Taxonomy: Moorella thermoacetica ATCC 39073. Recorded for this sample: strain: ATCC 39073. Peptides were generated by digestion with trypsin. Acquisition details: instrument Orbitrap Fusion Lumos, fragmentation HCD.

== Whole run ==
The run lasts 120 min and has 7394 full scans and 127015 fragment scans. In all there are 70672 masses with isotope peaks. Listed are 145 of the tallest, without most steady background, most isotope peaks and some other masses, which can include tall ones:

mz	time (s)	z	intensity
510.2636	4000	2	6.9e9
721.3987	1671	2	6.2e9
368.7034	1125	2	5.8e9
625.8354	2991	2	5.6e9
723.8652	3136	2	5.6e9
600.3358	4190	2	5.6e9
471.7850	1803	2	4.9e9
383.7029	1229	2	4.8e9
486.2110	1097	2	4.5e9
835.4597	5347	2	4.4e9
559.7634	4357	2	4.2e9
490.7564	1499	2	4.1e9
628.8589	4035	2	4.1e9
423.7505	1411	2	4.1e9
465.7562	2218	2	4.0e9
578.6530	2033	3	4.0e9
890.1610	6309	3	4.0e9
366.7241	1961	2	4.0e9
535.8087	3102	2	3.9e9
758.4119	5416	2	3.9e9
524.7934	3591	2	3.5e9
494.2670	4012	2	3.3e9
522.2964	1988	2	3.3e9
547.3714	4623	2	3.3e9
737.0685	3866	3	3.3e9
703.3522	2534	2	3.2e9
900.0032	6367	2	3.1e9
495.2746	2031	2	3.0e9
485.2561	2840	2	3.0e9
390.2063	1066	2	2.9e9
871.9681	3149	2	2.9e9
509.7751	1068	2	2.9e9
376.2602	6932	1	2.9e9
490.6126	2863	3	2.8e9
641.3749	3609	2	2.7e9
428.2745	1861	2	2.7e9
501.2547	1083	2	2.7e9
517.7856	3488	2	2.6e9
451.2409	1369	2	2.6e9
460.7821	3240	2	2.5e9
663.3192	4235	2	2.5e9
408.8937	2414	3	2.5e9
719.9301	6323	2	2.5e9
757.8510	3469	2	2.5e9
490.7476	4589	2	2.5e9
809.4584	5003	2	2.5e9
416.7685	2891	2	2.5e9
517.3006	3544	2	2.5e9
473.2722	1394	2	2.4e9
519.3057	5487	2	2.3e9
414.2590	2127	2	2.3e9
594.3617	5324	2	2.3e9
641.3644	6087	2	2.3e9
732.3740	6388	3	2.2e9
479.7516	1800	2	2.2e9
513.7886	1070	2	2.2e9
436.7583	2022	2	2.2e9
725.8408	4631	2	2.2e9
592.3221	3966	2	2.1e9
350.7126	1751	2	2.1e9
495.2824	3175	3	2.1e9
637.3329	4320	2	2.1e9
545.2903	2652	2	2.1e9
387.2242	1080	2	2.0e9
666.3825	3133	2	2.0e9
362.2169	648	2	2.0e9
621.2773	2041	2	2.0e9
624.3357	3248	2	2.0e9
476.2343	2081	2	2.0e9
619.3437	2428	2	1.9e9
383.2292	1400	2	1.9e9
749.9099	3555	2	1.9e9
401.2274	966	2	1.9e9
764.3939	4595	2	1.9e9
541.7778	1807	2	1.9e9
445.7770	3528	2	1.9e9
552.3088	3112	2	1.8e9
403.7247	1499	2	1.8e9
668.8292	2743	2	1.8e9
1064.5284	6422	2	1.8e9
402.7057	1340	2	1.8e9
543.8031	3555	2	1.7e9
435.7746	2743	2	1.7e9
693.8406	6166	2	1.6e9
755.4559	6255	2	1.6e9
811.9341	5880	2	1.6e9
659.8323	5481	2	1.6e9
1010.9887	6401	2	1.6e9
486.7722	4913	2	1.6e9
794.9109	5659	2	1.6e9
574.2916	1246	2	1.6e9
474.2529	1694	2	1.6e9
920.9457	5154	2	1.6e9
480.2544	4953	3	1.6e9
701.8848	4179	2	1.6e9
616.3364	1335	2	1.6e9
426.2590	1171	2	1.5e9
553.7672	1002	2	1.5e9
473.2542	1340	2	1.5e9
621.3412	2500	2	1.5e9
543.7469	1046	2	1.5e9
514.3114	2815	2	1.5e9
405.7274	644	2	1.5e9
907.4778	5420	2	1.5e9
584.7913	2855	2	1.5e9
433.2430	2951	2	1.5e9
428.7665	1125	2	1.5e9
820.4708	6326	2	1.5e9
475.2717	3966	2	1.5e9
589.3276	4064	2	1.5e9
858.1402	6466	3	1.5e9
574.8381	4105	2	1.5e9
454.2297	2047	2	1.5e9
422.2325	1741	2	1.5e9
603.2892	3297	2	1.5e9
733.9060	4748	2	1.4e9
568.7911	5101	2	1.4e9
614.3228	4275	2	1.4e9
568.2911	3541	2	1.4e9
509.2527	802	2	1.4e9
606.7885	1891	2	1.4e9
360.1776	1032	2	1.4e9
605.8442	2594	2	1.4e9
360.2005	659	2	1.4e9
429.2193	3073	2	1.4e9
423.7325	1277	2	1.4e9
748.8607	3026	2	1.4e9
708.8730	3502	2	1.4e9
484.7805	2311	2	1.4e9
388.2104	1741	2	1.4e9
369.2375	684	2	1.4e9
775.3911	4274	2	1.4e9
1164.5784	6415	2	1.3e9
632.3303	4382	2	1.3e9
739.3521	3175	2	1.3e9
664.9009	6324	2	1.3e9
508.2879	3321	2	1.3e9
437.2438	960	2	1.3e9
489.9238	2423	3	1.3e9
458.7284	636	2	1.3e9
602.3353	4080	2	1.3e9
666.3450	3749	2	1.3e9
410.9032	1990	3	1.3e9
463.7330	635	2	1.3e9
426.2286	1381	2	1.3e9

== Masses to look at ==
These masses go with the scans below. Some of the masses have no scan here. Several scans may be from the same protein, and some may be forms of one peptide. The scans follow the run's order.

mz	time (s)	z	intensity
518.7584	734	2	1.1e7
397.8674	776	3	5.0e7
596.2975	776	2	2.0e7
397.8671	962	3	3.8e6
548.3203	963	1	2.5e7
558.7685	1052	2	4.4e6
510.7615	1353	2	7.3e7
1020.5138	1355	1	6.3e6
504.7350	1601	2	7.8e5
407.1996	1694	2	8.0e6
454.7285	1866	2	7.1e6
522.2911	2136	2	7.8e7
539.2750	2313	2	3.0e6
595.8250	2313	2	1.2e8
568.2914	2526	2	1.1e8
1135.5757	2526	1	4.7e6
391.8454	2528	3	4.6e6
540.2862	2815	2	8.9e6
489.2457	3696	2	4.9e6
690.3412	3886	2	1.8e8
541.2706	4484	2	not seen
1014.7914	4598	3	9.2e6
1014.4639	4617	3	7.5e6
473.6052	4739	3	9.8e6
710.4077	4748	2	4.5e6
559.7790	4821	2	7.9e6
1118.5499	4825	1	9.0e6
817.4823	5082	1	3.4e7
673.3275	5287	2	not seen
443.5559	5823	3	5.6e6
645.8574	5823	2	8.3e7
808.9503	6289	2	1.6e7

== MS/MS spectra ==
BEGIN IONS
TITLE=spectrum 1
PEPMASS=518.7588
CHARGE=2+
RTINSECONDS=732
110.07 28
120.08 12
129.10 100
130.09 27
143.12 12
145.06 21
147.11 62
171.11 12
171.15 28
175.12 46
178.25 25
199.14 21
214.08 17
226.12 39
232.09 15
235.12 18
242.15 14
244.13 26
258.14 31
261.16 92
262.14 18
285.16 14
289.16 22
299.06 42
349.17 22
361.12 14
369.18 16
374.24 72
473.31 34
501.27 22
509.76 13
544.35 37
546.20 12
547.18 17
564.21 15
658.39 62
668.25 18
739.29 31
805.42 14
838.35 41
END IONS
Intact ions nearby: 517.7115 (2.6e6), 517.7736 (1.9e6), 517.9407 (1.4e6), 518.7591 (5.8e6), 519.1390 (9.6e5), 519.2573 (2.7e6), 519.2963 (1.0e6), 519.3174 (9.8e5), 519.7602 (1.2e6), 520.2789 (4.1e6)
Interpreted peaks: y(1) = 147.11 | y(2) = 261.16 | y(3) = 374.24 | y(5) = 544.35 | y(6) = 658.39 | y(7) = 805.42 | b(2) = 145.06 | b(3) = 232.09 | b(6) = 564.21 | y(1)-H2O = 129.10 | y(1)-NH3 = 130.09 | y(2)-NH3 = 244.13 | b(3)-H2O = 214.08 | b(4)-H2O = 361.12 | b(6)-H2O = 546.20 | b(6)-NH3 = 547.18 | int AV-CO = 143.12 | int AV = 171.11 | int NAV = 285.16
Potential peptides:
1. SGSM[Oxidation]NAVLNK (prob. 99%)
Source protein: NH(3)-dependent NAD(+) synthetase (Moth_2511, Q2RFJ6)

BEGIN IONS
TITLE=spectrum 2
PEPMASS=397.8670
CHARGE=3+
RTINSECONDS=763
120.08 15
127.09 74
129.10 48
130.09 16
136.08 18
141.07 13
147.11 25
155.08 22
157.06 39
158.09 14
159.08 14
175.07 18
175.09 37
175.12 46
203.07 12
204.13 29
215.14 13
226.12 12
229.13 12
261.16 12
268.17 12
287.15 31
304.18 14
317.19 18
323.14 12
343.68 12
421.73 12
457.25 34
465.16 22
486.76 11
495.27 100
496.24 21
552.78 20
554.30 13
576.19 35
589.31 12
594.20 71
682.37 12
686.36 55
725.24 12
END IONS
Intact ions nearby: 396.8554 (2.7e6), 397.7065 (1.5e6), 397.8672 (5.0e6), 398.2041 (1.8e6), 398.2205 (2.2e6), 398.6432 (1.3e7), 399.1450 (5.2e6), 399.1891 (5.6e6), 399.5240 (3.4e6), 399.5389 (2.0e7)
Interpreted peaks: y(1) = 175.12 | y(3) = 317.19 | y(6) = 589.31 | y(7) = 686.36 | y(7)++ = 343.68 | y(8)++ = 421.73 | y(9)++ = 495.27 | y(10)++ = 552.78 | b(2) = 203.07 | y(1)-NH3 = 158.09 | y(2)-NH3 = 229.13 | y(9)-NH3++ = 486.76 | a(2) = 175.07 | imm(F) = 120.08
Potential peptides:
1. SDFRPGSQAAR (prob. 99%)
Source protein: NH(3)-dependent NAD(+) synthetase (Moth_2511, Q2RFJ6)

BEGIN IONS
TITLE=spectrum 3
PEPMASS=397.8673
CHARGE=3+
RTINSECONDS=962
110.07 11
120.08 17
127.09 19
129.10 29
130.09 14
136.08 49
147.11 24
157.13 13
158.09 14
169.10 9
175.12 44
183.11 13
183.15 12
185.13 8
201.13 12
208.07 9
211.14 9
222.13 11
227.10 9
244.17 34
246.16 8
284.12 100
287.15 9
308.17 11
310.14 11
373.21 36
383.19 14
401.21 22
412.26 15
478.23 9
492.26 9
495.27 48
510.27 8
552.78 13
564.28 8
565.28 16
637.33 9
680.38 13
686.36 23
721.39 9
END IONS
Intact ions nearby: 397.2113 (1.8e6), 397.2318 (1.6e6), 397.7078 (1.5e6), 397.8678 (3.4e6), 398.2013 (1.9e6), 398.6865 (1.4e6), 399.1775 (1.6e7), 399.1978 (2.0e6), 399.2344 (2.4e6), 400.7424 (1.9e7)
The same precursor as scan 2, but 3 min later. The peaks in common include that scan's y(1), y(7), y(9)++ and y(10)++.
Interpreted peaks: y(1) = 175.12 | y(2) = 246.16 | y(7) = 686.36 | y(9)++ = 495.27 | y(10)++ = 552.78 | y(1)-NH3 = 158.09 | imm(F) = 120.08
Potential peptides:
1. SDFRPGSQAAR (prob. 99%)
Source protein: NH(3)-dependent NAD(+) synthetase (Moth_2511, Q2RFJ6)

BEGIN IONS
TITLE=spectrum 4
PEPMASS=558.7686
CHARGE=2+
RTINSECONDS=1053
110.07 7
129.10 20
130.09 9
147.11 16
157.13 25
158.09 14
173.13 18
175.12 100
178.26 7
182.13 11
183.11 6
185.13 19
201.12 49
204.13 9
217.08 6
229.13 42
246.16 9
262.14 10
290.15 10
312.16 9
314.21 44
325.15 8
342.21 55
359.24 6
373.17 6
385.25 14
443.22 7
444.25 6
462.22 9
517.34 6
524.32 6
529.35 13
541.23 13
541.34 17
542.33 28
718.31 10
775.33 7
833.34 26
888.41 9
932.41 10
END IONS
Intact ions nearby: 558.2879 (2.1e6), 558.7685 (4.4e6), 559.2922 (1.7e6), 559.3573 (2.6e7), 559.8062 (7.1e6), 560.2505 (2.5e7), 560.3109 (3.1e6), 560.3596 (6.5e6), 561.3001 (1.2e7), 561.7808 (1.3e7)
Interpreted peaks: y(1) = 175.12 | y(2) = 290.15 | y(7) = 718.31 | y(8) = 833.34 | y(9) = 932.41 | b(2) = 185.13 | y(1)-NH3 = 158.09 | a(2) = 157.13
Potential peptides:
1. AIVDGANADDR (prob. 99%)
Source protein: NH(3)-dependent NAD(+) synthetase (Moth_2511, Q2RFJ6)

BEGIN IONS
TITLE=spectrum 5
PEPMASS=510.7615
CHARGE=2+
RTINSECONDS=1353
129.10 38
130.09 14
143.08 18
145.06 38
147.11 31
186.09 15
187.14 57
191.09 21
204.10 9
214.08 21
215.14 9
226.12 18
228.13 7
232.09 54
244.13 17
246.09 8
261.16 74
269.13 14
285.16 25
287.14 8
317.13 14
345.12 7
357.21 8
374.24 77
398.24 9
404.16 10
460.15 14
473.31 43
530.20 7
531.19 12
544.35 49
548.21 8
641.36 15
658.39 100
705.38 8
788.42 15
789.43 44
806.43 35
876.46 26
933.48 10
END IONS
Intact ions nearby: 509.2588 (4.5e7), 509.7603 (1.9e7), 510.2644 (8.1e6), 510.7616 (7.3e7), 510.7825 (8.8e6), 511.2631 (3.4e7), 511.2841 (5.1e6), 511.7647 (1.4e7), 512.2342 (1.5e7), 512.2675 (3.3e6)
Against scan 1, the neutral mass is about 15.99 Da lighter. Shared peaks include scan 1's b(2), b(3), y(1), y(2), y(3), y(5) and y(6). Moved by the same mass: scan 1's b(6) to 548.21, y(7) to 789.43.
Interpreted peaks: y(1) = 147.11 | y(2) = 261.16 | y(3) = 374.24 | y(4) = 473.31 | y(5) = 544.35 | y(6) = 658.39 | y(7) = 789.43 | y(8) = 876.46 | y(9) = 933.48 | b(2) = 145.06 | b(3) = 232.09 | b(6) = 548.21 | y(1)-H2O = 129.10 | y(1)-NH3 = 130.09 | y(2)-NH3 = 244.13 | y(3)-NH3 = 357.21 | y(6)-NH3 = 641.36 | b(3)-H2O = 214.08 | b(4)-H2O = 345.12 | b(5)-NH3 = 460.15 | b(6)-H2O = 530.20 | b(6)-NH3 = 531.19 | a(3) = 204.10 | int NA = 186.09 | int LN = 228.13 | int MN = 246.09 | int NAV = 285.16 | int MNA = 317.13 | int NAVL = 398.24 | int SMNA = 404.16
Potential peptides:
1. SGSMNAVLNK (prob. 99%)
Source protein: NH(3)-dependent NAD(+) synthetase (Moth_2511, Q2RFJ6)

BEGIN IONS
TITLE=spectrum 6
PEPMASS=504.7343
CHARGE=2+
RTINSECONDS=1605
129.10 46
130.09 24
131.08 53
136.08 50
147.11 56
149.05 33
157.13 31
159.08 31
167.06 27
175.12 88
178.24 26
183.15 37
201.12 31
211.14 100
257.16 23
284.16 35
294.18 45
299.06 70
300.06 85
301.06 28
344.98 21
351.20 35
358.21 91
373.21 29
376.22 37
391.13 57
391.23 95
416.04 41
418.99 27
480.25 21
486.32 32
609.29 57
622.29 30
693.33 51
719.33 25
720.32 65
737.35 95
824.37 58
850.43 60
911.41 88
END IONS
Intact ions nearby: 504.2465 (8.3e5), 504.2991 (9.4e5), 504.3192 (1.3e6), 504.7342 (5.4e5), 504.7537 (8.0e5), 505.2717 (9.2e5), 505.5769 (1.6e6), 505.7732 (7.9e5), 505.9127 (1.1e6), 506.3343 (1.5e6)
Interpreted peaks: y(1) = 175.12 | y(5) = 622.29 | y(6) = 693.33 | y(7) = 824.37 | y(8) = 911.41
Potential peptides:
1. PSMAC[Carbamidomethyl]LSSR (prob. 99%)
Source protein: NH(3)-dependent NAD(+) synthetase (Moth_2511, Q2RFJ6)

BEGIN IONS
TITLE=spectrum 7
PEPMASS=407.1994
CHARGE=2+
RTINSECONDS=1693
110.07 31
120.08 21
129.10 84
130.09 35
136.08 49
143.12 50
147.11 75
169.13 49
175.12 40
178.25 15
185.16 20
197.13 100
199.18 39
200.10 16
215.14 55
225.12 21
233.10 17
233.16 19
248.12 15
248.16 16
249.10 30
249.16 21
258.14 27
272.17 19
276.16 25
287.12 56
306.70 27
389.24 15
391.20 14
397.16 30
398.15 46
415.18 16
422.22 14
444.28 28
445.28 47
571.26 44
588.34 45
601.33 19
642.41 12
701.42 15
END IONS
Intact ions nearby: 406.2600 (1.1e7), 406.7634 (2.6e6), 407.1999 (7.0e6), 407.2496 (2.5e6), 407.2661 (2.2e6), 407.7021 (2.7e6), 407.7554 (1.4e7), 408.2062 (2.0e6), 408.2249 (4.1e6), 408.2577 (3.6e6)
Interpreted peaks: y(2) = 287.12 | y(3) = 415.18 | y(5) = 571.26 | y(3)-H2O = 397.16 | y(3)-NH3 = 398.15 | b(2)-H2O = 225.12 | a(2) = 215.14 | int GVQH = 422.22 | imm(H) = 110.07
Potential peptides:
1. ELGVQHM (prob. 95%)
Source protein: NH(3)-dependent NAD(+) synthetase (Moth_2511, Q2RFJ6)

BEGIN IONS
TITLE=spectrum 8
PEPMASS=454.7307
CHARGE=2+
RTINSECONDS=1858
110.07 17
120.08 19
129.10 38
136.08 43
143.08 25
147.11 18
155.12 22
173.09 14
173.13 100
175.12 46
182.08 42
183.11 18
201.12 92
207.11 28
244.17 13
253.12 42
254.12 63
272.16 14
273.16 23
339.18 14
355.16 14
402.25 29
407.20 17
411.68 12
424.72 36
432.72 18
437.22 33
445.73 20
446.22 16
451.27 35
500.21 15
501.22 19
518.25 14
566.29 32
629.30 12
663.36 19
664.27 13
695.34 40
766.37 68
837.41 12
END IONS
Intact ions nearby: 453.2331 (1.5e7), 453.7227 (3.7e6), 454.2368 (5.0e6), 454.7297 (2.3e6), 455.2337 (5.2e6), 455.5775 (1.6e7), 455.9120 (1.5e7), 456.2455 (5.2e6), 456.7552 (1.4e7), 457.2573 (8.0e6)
Interpreted peaks: y(1) = 175.12 | y(3) = 451.27 | y(4) = 566.29 | y(5) = 695.34 | y(6) = 766.37 | y(7) = 837.41 | b(2) = 143.08 | imm(Y) = 136.08
Potential peptides:
1. AAAEDYLR (prob. 90%)
Source protein: NH(3)-dependent NAD(+) synthetase (Moth_2511, Q2RFJ6)

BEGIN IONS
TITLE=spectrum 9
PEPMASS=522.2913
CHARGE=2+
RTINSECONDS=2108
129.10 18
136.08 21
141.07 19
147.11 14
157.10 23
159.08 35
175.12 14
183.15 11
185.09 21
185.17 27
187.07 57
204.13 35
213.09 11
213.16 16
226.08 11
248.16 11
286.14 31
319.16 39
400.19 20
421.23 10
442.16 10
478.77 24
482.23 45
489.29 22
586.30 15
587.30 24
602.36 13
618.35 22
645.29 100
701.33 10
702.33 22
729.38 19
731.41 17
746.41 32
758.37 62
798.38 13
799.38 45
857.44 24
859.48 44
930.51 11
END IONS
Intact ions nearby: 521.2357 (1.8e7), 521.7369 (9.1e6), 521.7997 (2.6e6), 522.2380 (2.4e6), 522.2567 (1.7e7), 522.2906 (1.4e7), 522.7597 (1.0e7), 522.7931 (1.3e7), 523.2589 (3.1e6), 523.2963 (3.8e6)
Interpreted peaks: y(1) = 147.11 | y(2) = 248.16 | y(6) = 618.35 | y(7) = 746.41 | y(8) = 859.48 | y(9)++ = 478.77 | b(2) = 185.09 | y(1)-H2O = 129.10 | y(7)-NH3 = 729.38 | a(2) = 157.10
Potential peptides:
1. SPLQEAGLTK (prob. 99%)
Source protein: NH(3)-dependent NAD(+) synthetase (Moth_2511, Q2RFJ6)
Probable co-eluting peptide: GEVIYYDGK, charge 2, m/z 522.26; its peaks: b(2) = 187.07 | y(2) = 204.13 | b(3) = 286.14 | y(3) = 319.16 | y(4) = 482.23 | y(5) = 645.29 | y(6) = 758.37 | y(7) = 857.44

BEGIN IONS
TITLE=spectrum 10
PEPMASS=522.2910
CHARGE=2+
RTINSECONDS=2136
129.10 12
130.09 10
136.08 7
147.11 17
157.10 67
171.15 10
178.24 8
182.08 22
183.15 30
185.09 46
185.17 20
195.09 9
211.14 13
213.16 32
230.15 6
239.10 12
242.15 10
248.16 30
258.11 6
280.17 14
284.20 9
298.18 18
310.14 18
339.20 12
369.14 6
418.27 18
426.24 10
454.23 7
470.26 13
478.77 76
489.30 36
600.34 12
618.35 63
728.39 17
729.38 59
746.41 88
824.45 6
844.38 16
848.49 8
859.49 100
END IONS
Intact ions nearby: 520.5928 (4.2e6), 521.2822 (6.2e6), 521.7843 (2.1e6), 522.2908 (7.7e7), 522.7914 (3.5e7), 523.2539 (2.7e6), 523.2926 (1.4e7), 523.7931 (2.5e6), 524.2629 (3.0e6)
The same precursor as scan 9 and at about the same time. Recurring here: scan 9's b(2), y(1), y(2), y(6), y(7), y(8) and y(9)++.
Interpreted peaks: y(1) = 147.11 | y(2) = 248.16 | y(4) = 418.27 | y(5) = 489.30 | y(6) = 618.35 | y(7) = 746.41 | y(8) = 859.49 | y(9)++ = 478.77 | b(2) = 185.09 | b(3) = 298.18 | b(4) = 426.24 | y(1)-H2O = 129.10 | y(1)-NH3 = 130.09 | y(2)-H2O = 230.15 | y(6)-H2O = 600.34 | y(7)-H2O = 728.39 | y(7)-NH3 = 729.38 | y(9)-NH3++ = 470.26 | b(3)-H2O = 280.17 | a(2) = 157.10 | int PL-CO = 183.15 | int PL = 211.14 | int LQ = 242.15 | int QE = 258.11 | int PLQ = 339.20
Potential peptides:
1. SPLQEAGLTK (prob. 99%)
Source protein: NH(3)-dependent NAD(+) synthetase (Moth_2511, Q2RFJ6)

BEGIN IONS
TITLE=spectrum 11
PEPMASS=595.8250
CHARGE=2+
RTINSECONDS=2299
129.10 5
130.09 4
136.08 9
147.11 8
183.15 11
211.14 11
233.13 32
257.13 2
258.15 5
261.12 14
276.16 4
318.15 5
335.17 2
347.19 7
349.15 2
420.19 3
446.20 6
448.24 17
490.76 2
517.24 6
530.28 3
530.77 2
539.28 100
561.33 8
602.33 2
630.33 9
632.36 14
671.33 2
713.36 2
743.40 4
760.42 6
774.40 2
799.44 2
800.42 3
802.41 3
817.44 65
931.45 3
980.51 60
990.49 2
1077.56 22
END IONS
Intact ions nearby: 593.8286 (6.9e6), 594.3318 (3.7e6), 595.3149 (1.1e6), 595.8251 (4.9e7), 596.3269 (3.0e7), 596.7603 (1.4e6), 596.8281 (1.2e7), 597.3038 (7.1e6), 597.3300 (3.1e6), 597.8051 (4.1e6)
Interpreted peaks: y(1) = 147.11 | y(2) = 276.16 | y(3) = 347.19 | y(4) = 448.24 | y(5) = 561.33 | y(6) = 632.36 | y(7) = 760.42 | y(8) = 817.44 | y(9) = 980.51 | y(9)++ = 490.76 | y(10) = 1077.56 | y(10)++ = 539.28 | b(2) = 211.14 | b(6) = 630.33 | y(1)-H2O = 129.10 | y(1)-NH3 = 130.09 | y(2)-H2O = 258.15 | y(8)-H2O = 799.44 | y(8)-NH3 = 800.42 | y(10)-H2O++ = 530.28 | y(10)-NH3++ = 530.77 | a(2) = 183.15 | a(6) = 602.33 | int PY-CO = 233.13 | int GQA = 257.13 | int PY = 261.12 | int PYG = 318.15 | int YGQ = 349.15 | int YGQA = 420.19 | int PYGQ = 446.20 | int PYGQA = 517.24 | imm(Y) = 136.08
Potential peptides:
1. IPYGQAITAEK (prob. 99%)
Source protein: NH(3)-dependent NAD(+) synthetase (Moth_2511, Q2RFJ6)

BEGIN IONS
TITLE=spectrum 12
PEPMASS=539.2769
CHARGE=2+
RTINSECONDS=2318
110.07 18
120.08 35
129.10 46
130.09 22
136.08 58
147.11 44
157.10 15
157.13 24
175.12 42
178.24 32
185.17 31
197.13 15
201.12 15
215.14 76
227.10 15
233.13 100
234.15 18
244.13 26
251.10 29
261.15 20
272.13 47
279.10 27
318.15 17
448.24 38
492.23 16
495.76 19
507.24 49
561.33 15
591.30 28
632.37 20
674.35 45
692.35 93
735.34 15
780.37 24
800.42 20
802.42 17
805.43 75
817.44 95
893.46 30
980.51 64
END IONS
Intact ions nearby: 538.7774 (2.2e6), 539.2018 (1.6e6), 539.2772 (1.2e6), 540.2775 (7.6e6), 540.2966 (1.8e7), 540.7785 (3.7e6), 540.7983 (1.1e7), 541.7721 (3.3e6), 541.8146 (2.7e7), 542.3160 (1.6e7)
Against scan 11, the neutral mass is about 113.10 Da lighter. The two peak together, so the shorter may have broken off the longer in the ion source. Shared peaks include that scan's y(1), y(4), y(5), y(6), y(8) and y(9).
Interpreted peaks: y(1) = 147.11 | y(4) = 448.24 | y(5) = 561.33 | y(6) = 632.37 | y(8) = 817.44 | y(9) = 980.51 | b(3) = 318.15 | b(8) = 802.42 | y(1)-H2O = 129.10 | y(1)-NH3 = 130.09 | y(8)-NH3 = 800.42 | a(2) = 233.13 | imm(Y) = 136.08
Potential peptides:
1. PYGQAITAEK (prob. 90%)
Source protein: NH(3)-dependent NAD(+) synthetase (Moth_2511, Q2RFJ6)

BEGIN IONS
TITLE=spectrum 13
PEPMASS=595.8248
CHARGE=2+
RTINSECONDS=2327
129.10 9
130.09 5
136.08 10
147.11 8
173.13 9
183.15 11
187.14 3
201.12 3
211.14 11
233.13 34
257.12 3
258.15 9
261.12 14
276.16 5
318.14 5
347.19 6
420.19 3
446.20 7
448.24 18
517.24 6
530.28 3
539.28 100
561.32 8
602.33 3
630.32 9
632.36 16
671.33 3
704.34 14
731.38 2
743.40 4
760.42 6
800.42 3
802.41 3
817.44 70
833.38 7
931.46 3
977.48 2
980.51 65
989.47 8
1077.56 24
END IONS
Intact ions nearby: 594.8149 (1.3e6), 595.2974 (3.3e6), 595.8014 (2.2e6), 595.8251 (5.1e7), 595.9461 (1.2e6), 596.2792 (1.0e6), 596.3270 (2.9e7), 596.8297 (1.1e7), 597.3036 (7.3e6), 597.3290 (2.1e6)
The same precursor as scan 11 and at about the same time. Shared peaks include scan 11's y(4), y(5), y(6), y(7), y(8), y(9), y(10) and y(10)++.
Interpreted peaks: y(1) = 147.11 | y(2) = 276.16 | y(3) = 347.19 | y(4) = 448.24 | y(5) = 561.32 | y(6) = 632.36 | y(7) = 760.42 | y(8) = 817.44 | y(9) = 980.51 | y(10) = 1077.56 | y(10)++ = 539.28 | b(2) = 211.14 | b(6) = 630.32 | b(7) = 743.40 | y(1)-H2O = 129.10 | y(1)-NH3 = 130.09 | y(2)-H2O = 258.15 | y(8)-NH3 = 800.42 | y(10)-H2O++ = 530.28 | a(2) = 183.15 | a(6) = 602.33 | int PY-CO = 233.13 | int GQA = 257.12 | int PY = 261.12 | int PYG = 318.14 | int YGQA = 420.19 | int PYGQ = 446.20 | int PYGQA = 517.24 | imm(Y) = 136.08
Potential peptides:
1. IPYGQAITAEK (prob. 99%)
Source protein: NH(3)-dependent NAD(+) synthetase (Moth_2511, Q2RFJ6)

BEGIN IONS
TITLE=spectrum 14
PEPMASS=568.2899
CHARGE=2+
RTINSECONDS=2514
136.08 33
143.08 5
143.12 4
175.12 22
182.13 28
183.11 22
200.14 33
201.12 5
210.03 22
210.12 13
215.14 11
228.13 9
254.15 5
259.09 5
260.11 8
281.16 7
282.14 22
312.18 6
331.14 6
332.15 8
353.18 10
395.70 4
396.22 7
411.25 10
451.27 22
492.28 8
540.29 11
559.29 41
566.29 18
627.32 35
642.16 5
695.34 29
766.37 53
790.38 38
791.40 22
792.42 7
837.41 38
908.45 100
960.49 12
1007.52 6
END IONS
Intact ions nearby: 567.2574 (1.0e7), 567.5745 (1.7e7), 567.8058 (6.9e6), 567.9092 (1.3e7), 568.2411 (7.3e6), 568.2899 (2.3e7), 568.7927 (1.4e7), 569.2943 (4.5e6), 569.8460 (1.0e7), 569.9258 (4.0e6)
Relative to scan 8, the neutral mass is about 227.12 Da heavier. Shared peaks include that scan's y(1), y(3), y(4), y(5), y(6) and y(7).
Interpreted peaks: y(1) = 175.12 | y(3) = 451.27 | y(4) = 566.29 | y(5) = 695.34 | y(6) = 766.37 | y(7) = 837.41 | y(8) = 908.45 | y(9) = 1007.52 | b(2) = 228.13 | b(2)-H2O = 210.12 | b(3)-H2O = 281.16 | b(3)-NH3 = 282.14 | b(4)-NH3 = 353.18 | a(2) = 200.14 | precursor-H2O++ = 559.29 | int AA = 143.08 | imm(Y) = 136.08
Potential peptides:
1. QVAAAEDYLR (prob. 99%)
Source protein: NH(3)-dependent NAD(+) synthetase (Moth_2511, Q2RFJ6)

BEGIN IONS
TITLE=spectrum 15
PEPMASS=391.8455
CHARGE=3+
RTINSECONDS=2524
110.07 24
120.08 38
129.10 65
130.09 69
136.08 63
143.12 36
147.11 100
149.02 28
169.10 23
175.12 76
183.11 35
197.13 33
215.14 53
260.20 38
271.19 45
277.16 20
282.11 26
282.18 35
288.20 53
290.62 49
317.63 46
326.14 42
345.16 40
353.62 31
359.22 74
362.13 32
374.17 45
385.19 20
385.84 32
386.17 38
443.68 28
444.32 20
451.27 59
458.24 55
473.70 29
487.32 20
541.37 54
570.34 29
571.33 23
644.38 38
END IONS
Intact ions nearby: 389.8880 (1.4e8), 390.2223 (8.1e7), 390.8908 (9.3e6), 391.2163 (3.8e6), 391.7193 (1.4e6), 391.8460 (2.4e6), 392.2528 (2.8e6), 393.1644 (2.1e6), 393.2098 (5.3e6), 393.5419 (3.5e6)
Interpreted peaks: y(1) = 175.12 | y(2) = 288.20 | y(3) = 451.27 | y(8)++ = 473.70 | precursor-H2O+++ = 385.84 | precursor-NH3+++ = 386.17 | imm(Y) = 136.08
Potential peptides:
1. QVAAAEDYLR and a calcium ion in place of two protons (+37.947 Da), position not fixed by the fragments (prob. 40%)
Source protein: NH(3)-dependent NAD(+) synthetase (Moth_2511, Q2RFJ6), if the peptide is right

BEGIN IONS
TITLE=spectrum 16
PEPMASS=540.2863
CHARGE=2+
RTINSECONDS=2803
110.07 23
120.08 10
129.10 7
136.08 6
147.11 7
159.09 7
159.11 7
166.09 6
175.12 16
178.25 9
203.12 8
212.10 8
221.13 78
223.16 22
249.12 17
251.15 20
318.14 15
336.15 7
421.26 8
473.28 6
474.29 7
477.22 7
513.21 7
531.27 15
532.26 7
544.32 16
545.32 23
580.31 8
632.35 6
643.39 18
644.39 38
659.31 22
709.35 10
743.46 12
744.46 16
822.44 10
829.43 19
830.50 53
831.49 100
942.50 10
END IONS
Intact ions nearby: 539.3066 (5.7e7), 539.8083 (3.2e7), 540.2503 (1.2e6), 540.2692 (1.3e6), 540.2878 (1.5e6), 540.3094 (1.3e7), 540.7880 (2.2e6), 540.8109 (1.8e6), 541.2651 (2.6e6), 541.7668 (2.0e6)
Interpreted peaks: y(1) = 147.11 | y(5) = 659.31 | y(7) = 829.43 | y(8) = 942.50 | b(2) = 251.15 | b(4) = 421.26 | b(6) = 632.35 | y(1)-H2O = 129.10 | a(2) = 223.16 | int PNWD = 513.21 | imm(H) = 110.07 | imm(W) = 159.09
Potential peptides:
1. HLGLPNWDK (prob. 99%)
Source protein: NH(3)-dependent NAD(+) synthetase (Moth_2511, Q2RFJ6)

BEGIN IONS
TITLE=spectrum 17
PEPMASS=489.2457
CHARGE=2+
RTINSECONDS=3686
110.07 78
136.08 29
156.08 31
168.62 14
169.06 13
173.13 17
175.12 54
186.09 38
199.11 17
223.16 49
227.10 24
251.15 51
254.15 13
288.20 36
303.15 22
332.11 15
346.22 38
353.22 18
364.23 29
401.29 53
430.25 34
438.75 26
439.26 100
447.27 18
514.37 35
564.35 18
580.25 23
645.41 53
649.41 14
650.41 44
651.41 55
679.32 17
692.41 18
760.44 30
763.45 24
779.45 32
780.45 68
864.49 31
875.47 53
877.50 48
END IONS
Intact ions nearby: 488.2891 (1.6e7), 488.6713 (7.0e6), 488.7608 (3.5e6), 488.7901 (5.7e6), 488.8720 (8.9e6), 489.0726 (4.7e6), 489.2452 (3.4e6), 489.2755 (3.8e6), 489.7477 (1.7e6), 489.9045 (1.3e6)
Interpreted peaks: y(1) = 156.08 | y(2) = 303.15 | y(4) = 580.25 | y(5) = 679.32 | b(2) = 186.09 | b(2)-NH3 = 169.06 | imm(H) = 110.07 | imm(Y) = 136.08
Potential peptides:
1. ANLVNYFH (prob. 85%)
Source protein: NH(3)-dependent NAD(+) synthetase (Moth_2511, Q2RFJ6)

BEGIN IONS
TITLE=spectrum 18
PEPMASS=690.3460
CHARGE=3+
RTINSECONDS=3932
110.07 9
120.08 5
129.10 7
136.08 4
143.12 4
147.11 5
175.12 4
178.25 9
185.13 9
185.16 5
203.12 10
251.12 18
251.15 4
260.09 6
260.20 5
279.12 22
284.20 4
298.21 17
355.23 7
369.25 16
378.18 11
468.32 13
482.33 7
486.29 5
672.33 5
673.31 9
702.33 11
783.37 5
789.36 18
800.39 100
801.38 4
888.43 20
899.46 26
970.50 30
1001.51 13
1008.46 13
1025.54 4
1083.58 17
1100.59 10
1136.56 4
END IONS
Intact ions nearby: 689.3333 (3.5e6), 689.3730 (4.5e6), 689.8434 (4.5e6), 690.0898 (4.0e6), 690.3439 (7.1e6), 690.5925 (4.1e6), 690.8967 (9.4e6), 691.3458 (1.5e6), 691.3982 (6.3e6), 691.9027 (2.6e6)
Interpreted peaks: y(1) = 175.12 | y(9) = 1008.46 | y(10) = 1136.56 | b(2) = 251.15 | imm(H) = 110.07
Potential peptides:
1. HLGLPNWDKPSMAC[Carbamidomethyl]LSSR (prob. 50%)
Source protein: NH(3)-dependent NAD(+) synthetase (Moth_2511, Q2RFJ6), if the peptide is right
Probable co-eluting peptide: FMVIVSPEEAEK, charge 2, m/z 689.85; its peaks: y(1) = 147.11 | b(2) = 279.12 | b(3) = 378.18 | y(6) = 702.33 | y(7) = 789.36 | y(8) = 888.43 | y(9) = 1001.51 | y(10) = 1100.59

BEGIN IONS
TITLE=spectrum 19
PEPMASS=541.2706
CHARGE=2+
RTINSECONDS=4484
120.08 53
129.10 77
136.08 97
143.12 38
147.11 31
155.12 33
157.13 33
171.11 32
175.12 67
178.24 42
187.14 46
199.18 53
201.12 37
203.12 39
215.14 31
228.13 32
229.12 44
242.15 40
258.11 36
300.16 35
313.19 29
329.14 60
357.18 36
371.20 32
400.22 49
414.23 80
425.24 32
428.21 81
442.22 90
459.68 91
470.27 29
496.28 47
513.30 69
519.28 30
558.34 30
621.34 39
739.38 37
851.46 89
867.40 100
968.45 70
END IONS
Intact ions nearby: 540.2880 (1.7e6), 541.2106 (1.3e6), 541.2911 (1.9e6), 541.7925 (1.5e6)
Interpreted peaks: y(1) = 175.12 | y(5) = 621.34 | y(7) = 867.40 | y(8) = 968.45 | b(2) = 215.14 | a(2) = 187.14 | int LEG = 300.16 | imm(F) = 120.08
Potential peptides:
1. ITMDLEGFR (prob. 98%)
Source protein: NH(3)-dependent NAD(+) synthetase (Moth_2511, Q2RFJ6)

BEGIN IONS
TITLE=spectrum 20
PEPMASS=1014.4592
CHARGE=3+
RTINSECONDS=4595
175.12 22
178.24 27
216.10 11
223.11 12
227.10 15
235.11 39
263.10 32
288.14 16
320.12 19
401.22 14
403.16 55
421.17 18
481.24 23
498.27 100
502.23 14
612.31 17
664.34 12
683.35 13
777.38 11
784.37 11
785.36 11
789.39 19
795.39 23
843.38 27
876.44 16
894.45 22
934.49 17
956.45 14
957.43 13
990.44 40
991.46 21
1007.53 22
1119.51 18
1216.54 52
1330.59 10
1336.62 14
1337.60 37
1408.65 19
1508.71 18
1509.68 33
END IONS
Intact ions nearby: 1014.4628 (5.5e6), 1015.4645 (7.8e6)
Interpreted peaks: y(1) = 175.12 | y(3) = 401.22 | y(4) = 498.27 | y(5) = 612.31 | y(6) = 683.35 | y(7) = 843.38 | y(8) = 990.44 | y(10) = 1216.54 | y(11) = 1330.59 | b(6) = 664.34 | b(7) = 795.39 | b(8) = 894.45 | b(9) = 1007.53 | y(4)-NH3 = 481.24 | b(7)-H2O = 777.38 | b(8)-H2O = 876.44 | int NT = 216.10 | int PE = 227.10
Potential peptides:
1. ELGVQHMVINTNEMDNPEFC[Carbamidomethyl]ANPPER (prob. 99%)
Source protein: NH(3)-dependent NAD(+) synthetase (Moth_2511, Q2RFJ6)

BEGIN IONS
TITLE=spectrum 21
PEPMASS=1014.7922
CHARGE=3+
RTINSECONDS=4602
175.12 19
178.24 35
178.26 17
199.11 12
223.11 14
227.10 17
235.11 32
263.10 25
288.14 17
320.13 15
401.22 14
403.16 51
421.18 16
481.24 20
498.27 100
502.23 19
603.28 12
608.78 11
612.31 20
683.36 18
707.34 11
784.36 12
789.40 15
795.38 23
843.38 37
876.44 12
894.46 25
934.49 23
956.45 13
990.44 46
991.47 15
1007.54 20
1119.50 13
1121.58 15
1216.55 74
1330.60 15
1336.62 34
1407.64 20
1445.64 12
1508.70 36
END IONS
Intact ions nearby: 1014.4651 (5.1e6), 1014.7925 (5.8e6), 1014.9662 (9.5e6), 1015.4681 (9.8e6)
Interpreted peaks: y(1) = 175.12 | y(3) = 401.22 | y(4) = 498.27 | y(5) = 612.31 | y(6) = 683.36 | y(7) = 843.38 | y(8) = 990.44 | y(9) = 1119.50 | y(10) = 1216.55 | y(10)++ = 608.78 | y(11) = 1330.60 | y(12) = 1445.64 | b(7) = 795.38 | b(8) = 894.46 | b(9) = 1007.54 | b(10) = 1121.58 | y(4)-NH3 = 481.24 | b(8)-H2O = 876.44 | int PE-CO = 199.11 | int PE = 227.10
Potential peptides:
1. ELGVQHMVINTNEMDNPEFC[Carbamidomethyl]ANPPER selected as M+1 (prob. 95%)
Source protein: NH(3)-dependent NAD(+) synthetase (Moth_2511, Q2RFJ6)

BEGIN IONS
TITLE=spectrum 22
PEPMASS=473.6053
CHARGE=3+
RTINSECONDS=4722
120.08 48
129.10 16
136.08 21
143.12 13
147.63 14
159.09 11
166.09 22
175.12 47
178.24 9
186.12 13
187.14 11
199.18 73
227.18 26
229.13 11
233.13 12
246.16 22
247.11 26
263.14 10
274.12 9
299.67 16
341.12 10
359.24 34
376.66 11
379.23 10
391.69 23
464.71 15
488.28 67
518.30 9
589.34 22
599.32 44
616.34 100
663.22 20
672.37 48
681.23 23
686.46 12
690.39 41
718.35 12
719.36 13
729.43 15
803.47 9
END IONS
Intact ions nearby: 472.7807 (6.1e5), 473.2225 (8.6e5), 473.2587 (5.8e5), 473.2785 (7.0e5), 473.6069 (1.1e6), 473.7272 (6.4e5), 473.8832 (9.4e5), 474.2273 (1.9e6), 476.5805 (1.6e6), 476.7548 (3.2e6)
Interpreted peaks: y(1) = 175.12 | y(2) = 246.16 | y(3) = 359.24 | y(4) = 488.28 | y(5) = 616.34 | y(6) = 729.43 | b(4) = 518.30 | b(5) = 589.34 | b(6) = 690.39 | b(7) = 803.47 | y(2)-NH3 = 229.13 | y(5)-NH3 = 599.32 | y(5)-H2O++ = 299.67 | b(6)-H2O = 672.37 | imm(F) = 120.08
Potential peptides:
1. KELFATLQELAR (prob. 99%)
Source protein: NH(3)-dependent NAD(+) synthetase (Moth_2511, Q2RFJ6)

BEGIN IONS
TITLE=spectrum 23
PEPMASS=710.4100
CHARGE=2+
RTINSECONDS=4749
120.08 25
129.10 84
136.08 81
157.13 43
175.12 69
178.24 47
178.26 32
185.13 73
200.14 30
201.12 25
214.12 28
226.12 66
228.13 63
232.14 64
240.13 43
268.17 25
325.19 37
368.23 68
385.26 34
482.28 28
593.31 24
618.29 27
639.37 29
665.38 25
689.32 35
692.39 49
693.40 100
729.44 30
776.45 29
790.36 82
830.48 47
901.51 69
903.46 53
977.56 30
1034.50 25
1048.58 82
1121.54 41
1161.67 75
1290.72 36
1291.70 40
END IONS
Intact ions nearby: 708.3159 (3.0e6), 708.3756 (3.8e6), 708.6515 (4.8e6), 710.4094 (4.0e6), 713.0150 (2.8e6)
Interpreted peaks: y(1) = 175.12 | y(6) = 729.44 | y(7) = 830.48 | y(8) = 901.51 | y(9) = 1048.58 | y(10) = 1161.67 | y(11) = 1290.72 | b(2)-H2O = 240.13 | imm(F) = 120.08
Potential peptides:
1. KELFATLQELAR selected as M+1 (prob. 99%)
Source protein: NH(3)-dependent NAD(+) synthetase (Moth_2511, Q2RFJ6)

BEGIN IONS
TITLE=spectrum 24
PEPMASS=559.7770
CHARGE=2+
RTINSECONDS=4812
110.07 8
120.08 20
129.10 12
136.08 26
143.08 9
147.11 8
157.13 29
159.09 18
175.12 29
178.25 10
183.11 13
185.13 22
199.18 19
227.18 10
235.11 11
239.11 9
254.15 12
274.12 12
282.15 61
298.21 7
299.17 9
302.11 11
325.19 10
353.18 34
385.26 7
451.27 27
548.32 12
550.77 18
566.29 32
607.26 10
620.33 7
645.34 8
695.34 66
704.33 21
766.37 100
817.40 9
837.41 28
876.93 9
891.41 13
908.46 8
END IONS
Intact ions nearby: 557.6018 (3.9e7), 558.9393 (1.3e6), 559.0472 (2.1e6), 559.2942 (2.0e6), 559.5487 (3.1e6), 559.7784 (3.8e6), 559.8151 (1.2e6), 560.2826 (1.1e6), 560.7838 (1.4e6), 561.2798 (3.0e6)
Relative to scan 14, the neutral mass is about 17.03 Da lighter. Recurring here: scan 14's y(1), y(3), y(4), y(5), y(6), y(7) and y(8).
Interpreted peaks: y(1) = 175.12 | y(3) = 451.27 | y(4) = 566.29 | y(5) = 695.34 | y(6) = 766.37 | y(7) = 837.41 | y(8) = 908.46 | b(3) = 282.15 | b(4) = 353.18 | a(2) = 183.11 | a(3) = 254.15 | a(4) = 325.19 | int AA = 143.08 | imm(Y) = 136.08
Potential peptides:
1. [Gln->pyro-Glu]-QVAAAEDYLR (prob. 99%)
Source protein: NH(3)-dependent NAD(+) synthetase (Moth_2511, Q2RFJ6)

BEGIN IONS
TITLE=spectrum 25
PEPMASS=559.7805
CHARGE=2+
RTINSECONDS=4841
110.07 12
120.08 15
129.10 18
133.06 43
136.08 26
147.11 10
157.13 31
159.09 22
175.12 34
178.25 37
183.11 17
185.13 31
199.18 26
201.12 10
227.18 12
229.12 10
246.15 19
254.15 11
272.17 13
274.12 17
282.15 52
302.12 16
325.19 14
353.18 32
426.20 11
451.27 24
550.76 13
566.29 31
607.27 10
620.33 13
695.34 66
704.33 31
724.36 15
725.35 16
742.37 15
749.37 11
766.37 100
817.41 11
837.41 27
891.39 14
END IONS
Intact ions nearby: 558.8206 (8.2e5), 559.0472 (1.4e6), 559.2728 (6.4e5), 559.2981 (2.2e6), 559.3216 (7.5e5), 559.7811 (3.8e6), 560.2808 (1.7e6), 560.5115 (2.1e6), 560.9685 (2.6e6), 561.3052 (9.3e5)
The same precursor as scan 24 and at about the same time. The peaks in common include that scan's b(3), b(4), y(1), y(3), y(4), y(5), y(6) and y(7).
Interpreted peaks: y(1) = 175.12 | y(3) = 451.27 | y(4) = 566.29 | y(5) = 695.34 | y(6) = 766.37 | y(7) = 837.41 | b(3) = 282.15 | b(4) = 353.18 | a(2) = 183.11 | a(3) = 254.15 | a(4) = 325.19 | imm(Y) = 136.08
Potential peptides:
1. [Gln->pyro-Glu]-QVAAAEDYLR (prob. 99%)
Source protein: NH(3)-dependent NAD(+) synthetase (Moth_2511, Q2RFJ6)

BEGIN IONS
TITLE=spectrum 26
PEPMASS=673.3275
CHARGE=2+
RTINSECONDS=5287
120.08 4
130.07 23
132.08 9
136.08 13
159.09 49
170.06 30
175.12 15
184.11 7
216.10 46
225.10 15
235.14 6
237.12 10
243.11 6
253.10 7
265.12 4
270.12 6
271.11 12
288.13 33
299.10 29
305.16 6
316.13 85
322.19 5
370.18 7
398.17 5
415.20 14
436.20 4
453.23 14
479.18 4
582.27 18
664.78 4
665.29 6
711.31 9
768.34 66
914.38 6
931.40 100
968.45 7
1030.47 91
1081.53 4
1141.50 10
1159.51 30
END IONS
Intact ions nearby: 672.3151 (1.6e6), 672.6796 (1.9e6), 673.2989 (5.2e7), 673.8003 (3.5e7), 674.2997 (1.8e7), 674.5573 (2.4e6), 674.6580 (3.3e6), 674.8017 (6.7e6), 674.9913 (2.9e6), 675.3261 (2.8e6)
Interpreted peaks: y(1) = 175.12 | y(2) = 322.19 | y(8) = 968.45 | y(9) = 1081.53 | b(2) = 265.12 | y(2)-NH3 = 305.16 | a(2) = 237.12 | imm(F) = 120.08 | imm(Y) = 136.08
Potential peptides:
1. TYITMDLEGFR (prob. 70%)
Source protein: NH(3)-dependent NAD(+) synthetase (Moth_2511, Q2RFJ6), if the peptide is right

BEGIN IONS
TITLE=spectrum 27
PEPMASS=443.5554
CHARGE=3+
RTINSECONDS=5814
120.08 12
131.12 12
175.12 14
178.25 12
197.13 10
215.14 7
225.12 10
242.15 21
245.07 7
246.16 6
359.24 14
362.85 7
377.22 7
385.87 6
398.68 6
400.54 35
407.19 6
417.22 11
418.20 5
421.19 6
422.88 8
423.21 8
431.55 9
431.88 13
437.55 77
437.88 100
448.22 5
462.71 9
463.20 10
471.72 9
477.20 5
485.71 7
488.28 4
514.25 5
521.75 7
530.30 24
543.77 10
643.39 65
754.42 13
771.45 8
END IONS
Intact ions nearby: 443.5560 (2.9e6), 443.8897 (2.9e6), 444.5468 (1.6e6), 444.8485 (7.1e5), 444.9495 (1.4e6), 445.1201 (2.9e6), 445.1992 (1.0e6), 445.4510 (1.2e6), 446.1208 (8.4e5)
Interpreted peaks: y(1) = 175.12 | y(2) = 246.16 | y(3) = 359.24 | y(9)++ = 543.77 | y(9)+++ = 362.85 | y(10)+++ = 400.54 | b(2)-H2O = 225.12 | a(2) = 215.14 | precursor-H2O+++ = 437.55 | precursor-NH3+++ = 437.88 | int LQ = 242.15 | imm(F) = 120.08
Potential peptides:
1. ELFATLQELAR with a calcium ion in place of two protons (+37.947 Da); the site is not settled (prob. 40%)
Source protein: NH(3)-dependent NAD(+) synthetase (Moth_2511, Q2RFJ6), if the peptide is right

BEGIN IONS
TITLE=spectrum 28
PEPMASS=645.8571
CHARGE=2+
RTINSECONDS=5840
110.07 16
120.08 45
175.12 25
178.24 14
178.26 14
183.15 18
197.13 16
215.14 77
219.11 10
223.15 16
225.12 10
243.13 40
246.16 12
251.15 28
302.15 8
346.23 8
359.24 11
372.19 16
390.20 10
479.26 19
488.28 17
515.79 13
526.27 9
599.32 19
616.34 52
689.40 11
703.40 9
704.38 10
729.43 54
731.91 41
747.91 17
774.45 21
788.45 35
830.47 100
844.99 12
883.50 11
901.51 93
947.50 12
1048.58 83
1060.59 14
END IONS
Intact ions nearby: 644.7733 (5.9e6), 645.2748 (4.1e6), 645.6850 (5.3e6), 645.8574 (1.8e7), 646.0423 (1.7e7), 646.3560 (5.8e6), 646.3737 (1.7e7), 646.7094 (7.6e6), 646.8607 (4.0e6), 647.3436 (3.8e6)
Relative to scan 22, the neutral mass is about 128.09 Da lighter. The peaks in common include that scan's y(1), y(2), y(3), y(4), y(5) and y(6). Shifted by that mass: that scan's b(4) to 390.20 (b(3) here).
Interpreted peaks: y(1) = 175.12 | y(2) = 246.16 | y(3) = 359.24 | y(4) = 488.28 | y(5) = 616.34 | y(6) = 729.43 | y(7) = 830.47 | y(8) = 901.51 | y(9) = 1048.58 | b(2) = 243.13 | b(3) = 390.20 | y(8)-H2O = 883.50 | y(9)-H2O++ = 515.79 | b(2)-H2O = 225.12 | b(3)-H2O = 372.19 | a(2) = 215.14 | int FA = 219.11 | imm(F) = 120.08
Potential peptides:
1. ELFATLQELAR (prob. 99%)
Source protein: NH(3)-dependent NAD(+) synthetase (Moth_2511, Q2RFJ6)

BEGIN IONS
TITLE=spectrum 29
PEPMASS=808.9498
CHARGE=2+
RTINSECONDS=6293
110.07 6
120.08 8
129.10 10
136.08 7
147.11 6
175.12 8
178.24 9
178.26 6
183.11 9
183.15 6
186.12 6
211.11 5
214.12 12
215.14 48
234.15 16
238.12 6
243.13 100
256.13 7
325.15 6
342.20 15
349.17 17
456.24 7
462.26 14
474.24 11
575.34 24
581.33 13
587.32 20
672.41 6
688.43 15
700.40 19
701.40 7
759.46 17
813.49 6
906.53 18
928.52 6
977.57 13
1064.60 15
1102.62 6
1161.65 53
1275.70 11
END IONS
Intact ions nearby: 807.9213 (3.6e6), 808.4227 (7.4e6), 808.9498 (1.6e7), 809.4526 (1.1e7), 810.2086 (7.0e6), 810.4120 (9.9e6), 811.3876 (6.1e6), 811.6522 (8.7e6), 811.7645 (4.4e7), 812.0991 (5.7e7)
Interpreted peaks: y(1) = 147.11 | y(2) = 234.15 | y(3) = 349.17 | y(4) = 462.26 | y(5) = 575.34 | y(6) = 688.43 | y(7) = 759.46 | y(8) = 906.53 | y(9) = 977.57 | y(10) = 1064.60 | y(11) = 1161.65 | y(11)++ = 581.33 | y(12) = 1275.70 | b(2) = 243.13 | b(3) = 342.20 | y(1)-H2O = 129.10 | a(2) = 215.14 | int VN-CO = 186.12 | int VN = 214.12 | int PSA-H2O = 238.12 | int PSA = 256.13 | int PSAFA = 474.24 | int PSAFAL = 587.32 | imm(F) = 120.08
Potential peptides:
1. IEVNPSAFALLIDSK (prob. 99%)
Source protein: NH(3)-dependent NAD(+) synthetase (Moth_2511, Q2RFJ6)

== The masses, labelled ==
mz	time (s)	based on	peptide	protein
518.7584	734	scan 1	SGSM[Oxidation]NAVLNK	NH(3)-dependent NAD(+) synthetase (Q2RFJ6)
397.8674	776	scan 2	SDFRPGSQAAR	NH(3)-dependent NAD(+) synthetase (Q2RFJ6)
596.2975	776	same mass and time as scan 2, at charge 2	SDFRPGSQAAR	NH(3)-dependent NAD(+) synthetase (Q2RFJ6)
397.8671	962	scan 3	SDFRPGSQAAR	NH(3)-dependent NAD(+) synthetase (Q2RFJ6)
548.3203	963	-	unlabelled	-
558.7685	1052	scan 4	AIVDGANADDR	NH(3)-dependent NAD(+) synthetase (Q2RFJ6)
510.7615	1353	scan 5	SGSMNAVLNK	NH(3)-dependent NAD(+) synthetase (Q2RFJ6)
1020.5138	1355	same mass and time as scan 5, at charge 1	SGSMNAVLNK	NH(3)-dependent NAD(+) synthetase (Q2RFJ6)
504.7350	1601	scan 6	PSMAC[Carbamidomethyl]LSSR	NH(3)-dependent NAD(+) synthetase (Q2RFJ6)
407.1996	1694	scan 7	ELGVQHM	NH(3)-dependent NAD(+) synthetase (Q2RFJ6)
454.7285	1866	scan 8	AAAEDYLR	NH(3)-dependent NAD(+) synthetase (Q2RFJ6)
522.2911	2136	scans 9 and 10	SPLQEAGLTK	NH(3)-dependent NAD(+) synthetase (Q2RFJ6)
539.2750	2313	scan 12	PYGQAITAEK	NH(3)-dependent NAD(+) synthetase (Q2RFJ6)
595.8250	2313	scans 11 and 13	IPYGQAITAEK	NH(3)-dependent NAD(+) synthetase (Q2RFJ6)
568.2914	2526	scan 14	QVAAAEDYLR	NH(3)-dependent NAD(+) synthetase (Q2RFJ6)
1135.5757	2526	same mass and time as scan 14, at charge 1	QVAAAEDYLR	NH(3)-dependent NAD(+) synthetase (Q2RFJ6)
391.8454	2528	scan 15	QVAAAEDYLR + a calcium ion in place of two protons (+37.947 Da) (site open) (only a guess)	NH(3)-dependent NAD(+) synthetase (Q2RFJ6), if the peptide is right
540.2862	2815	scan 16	HLGLPNWDK	NH(3)-dependent NAD(+) synthetase (Q2RFJ6)
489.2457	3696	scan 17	ANLVNYFH	NH(3)-dependent NAD(+) synthetase (Q2RFJ6)
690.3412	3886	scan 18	HLGLPNWDKPSMAC[Carbamidomethyl]LSSR (uncertain)	NH(3)-dependent NAD(+) synthetase (Q2RFJ6), if the peptide is right
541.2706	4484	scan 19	ITMDLEGFR	NH(3)-dependent NAD(+) synthetase (Q2RFJ6)
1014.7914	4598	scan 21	ELGVQHMVINTNEMDNPEFC[Carbamidomethyl]ANPPER selected as M+1	NH(3)-dependent NAD(+) synthetase (Q2RFJ6)
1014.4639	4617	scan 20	ELGVQHMVINTNEMDNPEFC[Carbamidomethyl]ANPPER	NH(3)-dependent NAD(+) synthetase (Q2RFJ6)
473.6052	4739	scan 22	KELFATLQELAR	NH(3)-dependent NAD(+) synthetase (Q2RFJ6)
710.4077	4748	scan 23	KELFATLQELAR selected as M+1	NH(3)-dependent NAD(+) synthetase (Q2RFJ6)
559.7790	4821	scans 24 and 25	[Gln->pyro-Glu]-QVAAAEDYLR	NH(3)-dependent NAD(+) synthetase (Q2RFJ6)
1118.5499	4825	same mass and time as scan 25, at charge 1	[Gln->pyro-Glu]-QVAAAEDYLR	NH(3)-dependent NAD(+) synthetase (Q2RFJ6)
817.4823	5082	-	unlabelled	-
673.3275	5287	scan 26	TYITMDLEGFR (uncertain)	NH(3)-dependent NAD(+) synthetase (Q2RFJ6), if the peptide is right
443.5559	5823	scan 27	ELFATLQELAR with a calcium ion in place of two protons (+37.947 Da); the site is not settled (only a guess)	NH(3)-dependent NAD(+) synthetase (Q2RFJ6), if the peptide is right
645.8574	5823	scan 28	ELFATLQELAR	NH(3)-dependent NAD(+) synthetase (Q2RFJ6)
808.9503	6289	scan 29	IEVNPSAFALLIDSK	NH(3)-dependent NAD(+) synthetase (Q2RFJ6)

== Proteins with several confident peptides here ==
- Scans 1, 2, 3, 4, 5, 6, 7, 8, 9, 10, 11, 12, 13, 14, 16, 17, 19, 20, 21, 22, 23, 24, 25, 28 and 29: 17 peptides of NH(3)-dependent NAD(+) synthetase (Moth_2511, Q2RFJ6). These scans cover residues 71-96, 102-113, 119-140, 146-155, 164-192, 195-204, 222-236, 239-246 and 253-271 of its 271 residues. Scans 15, 18, 26 and 27 may belong here too.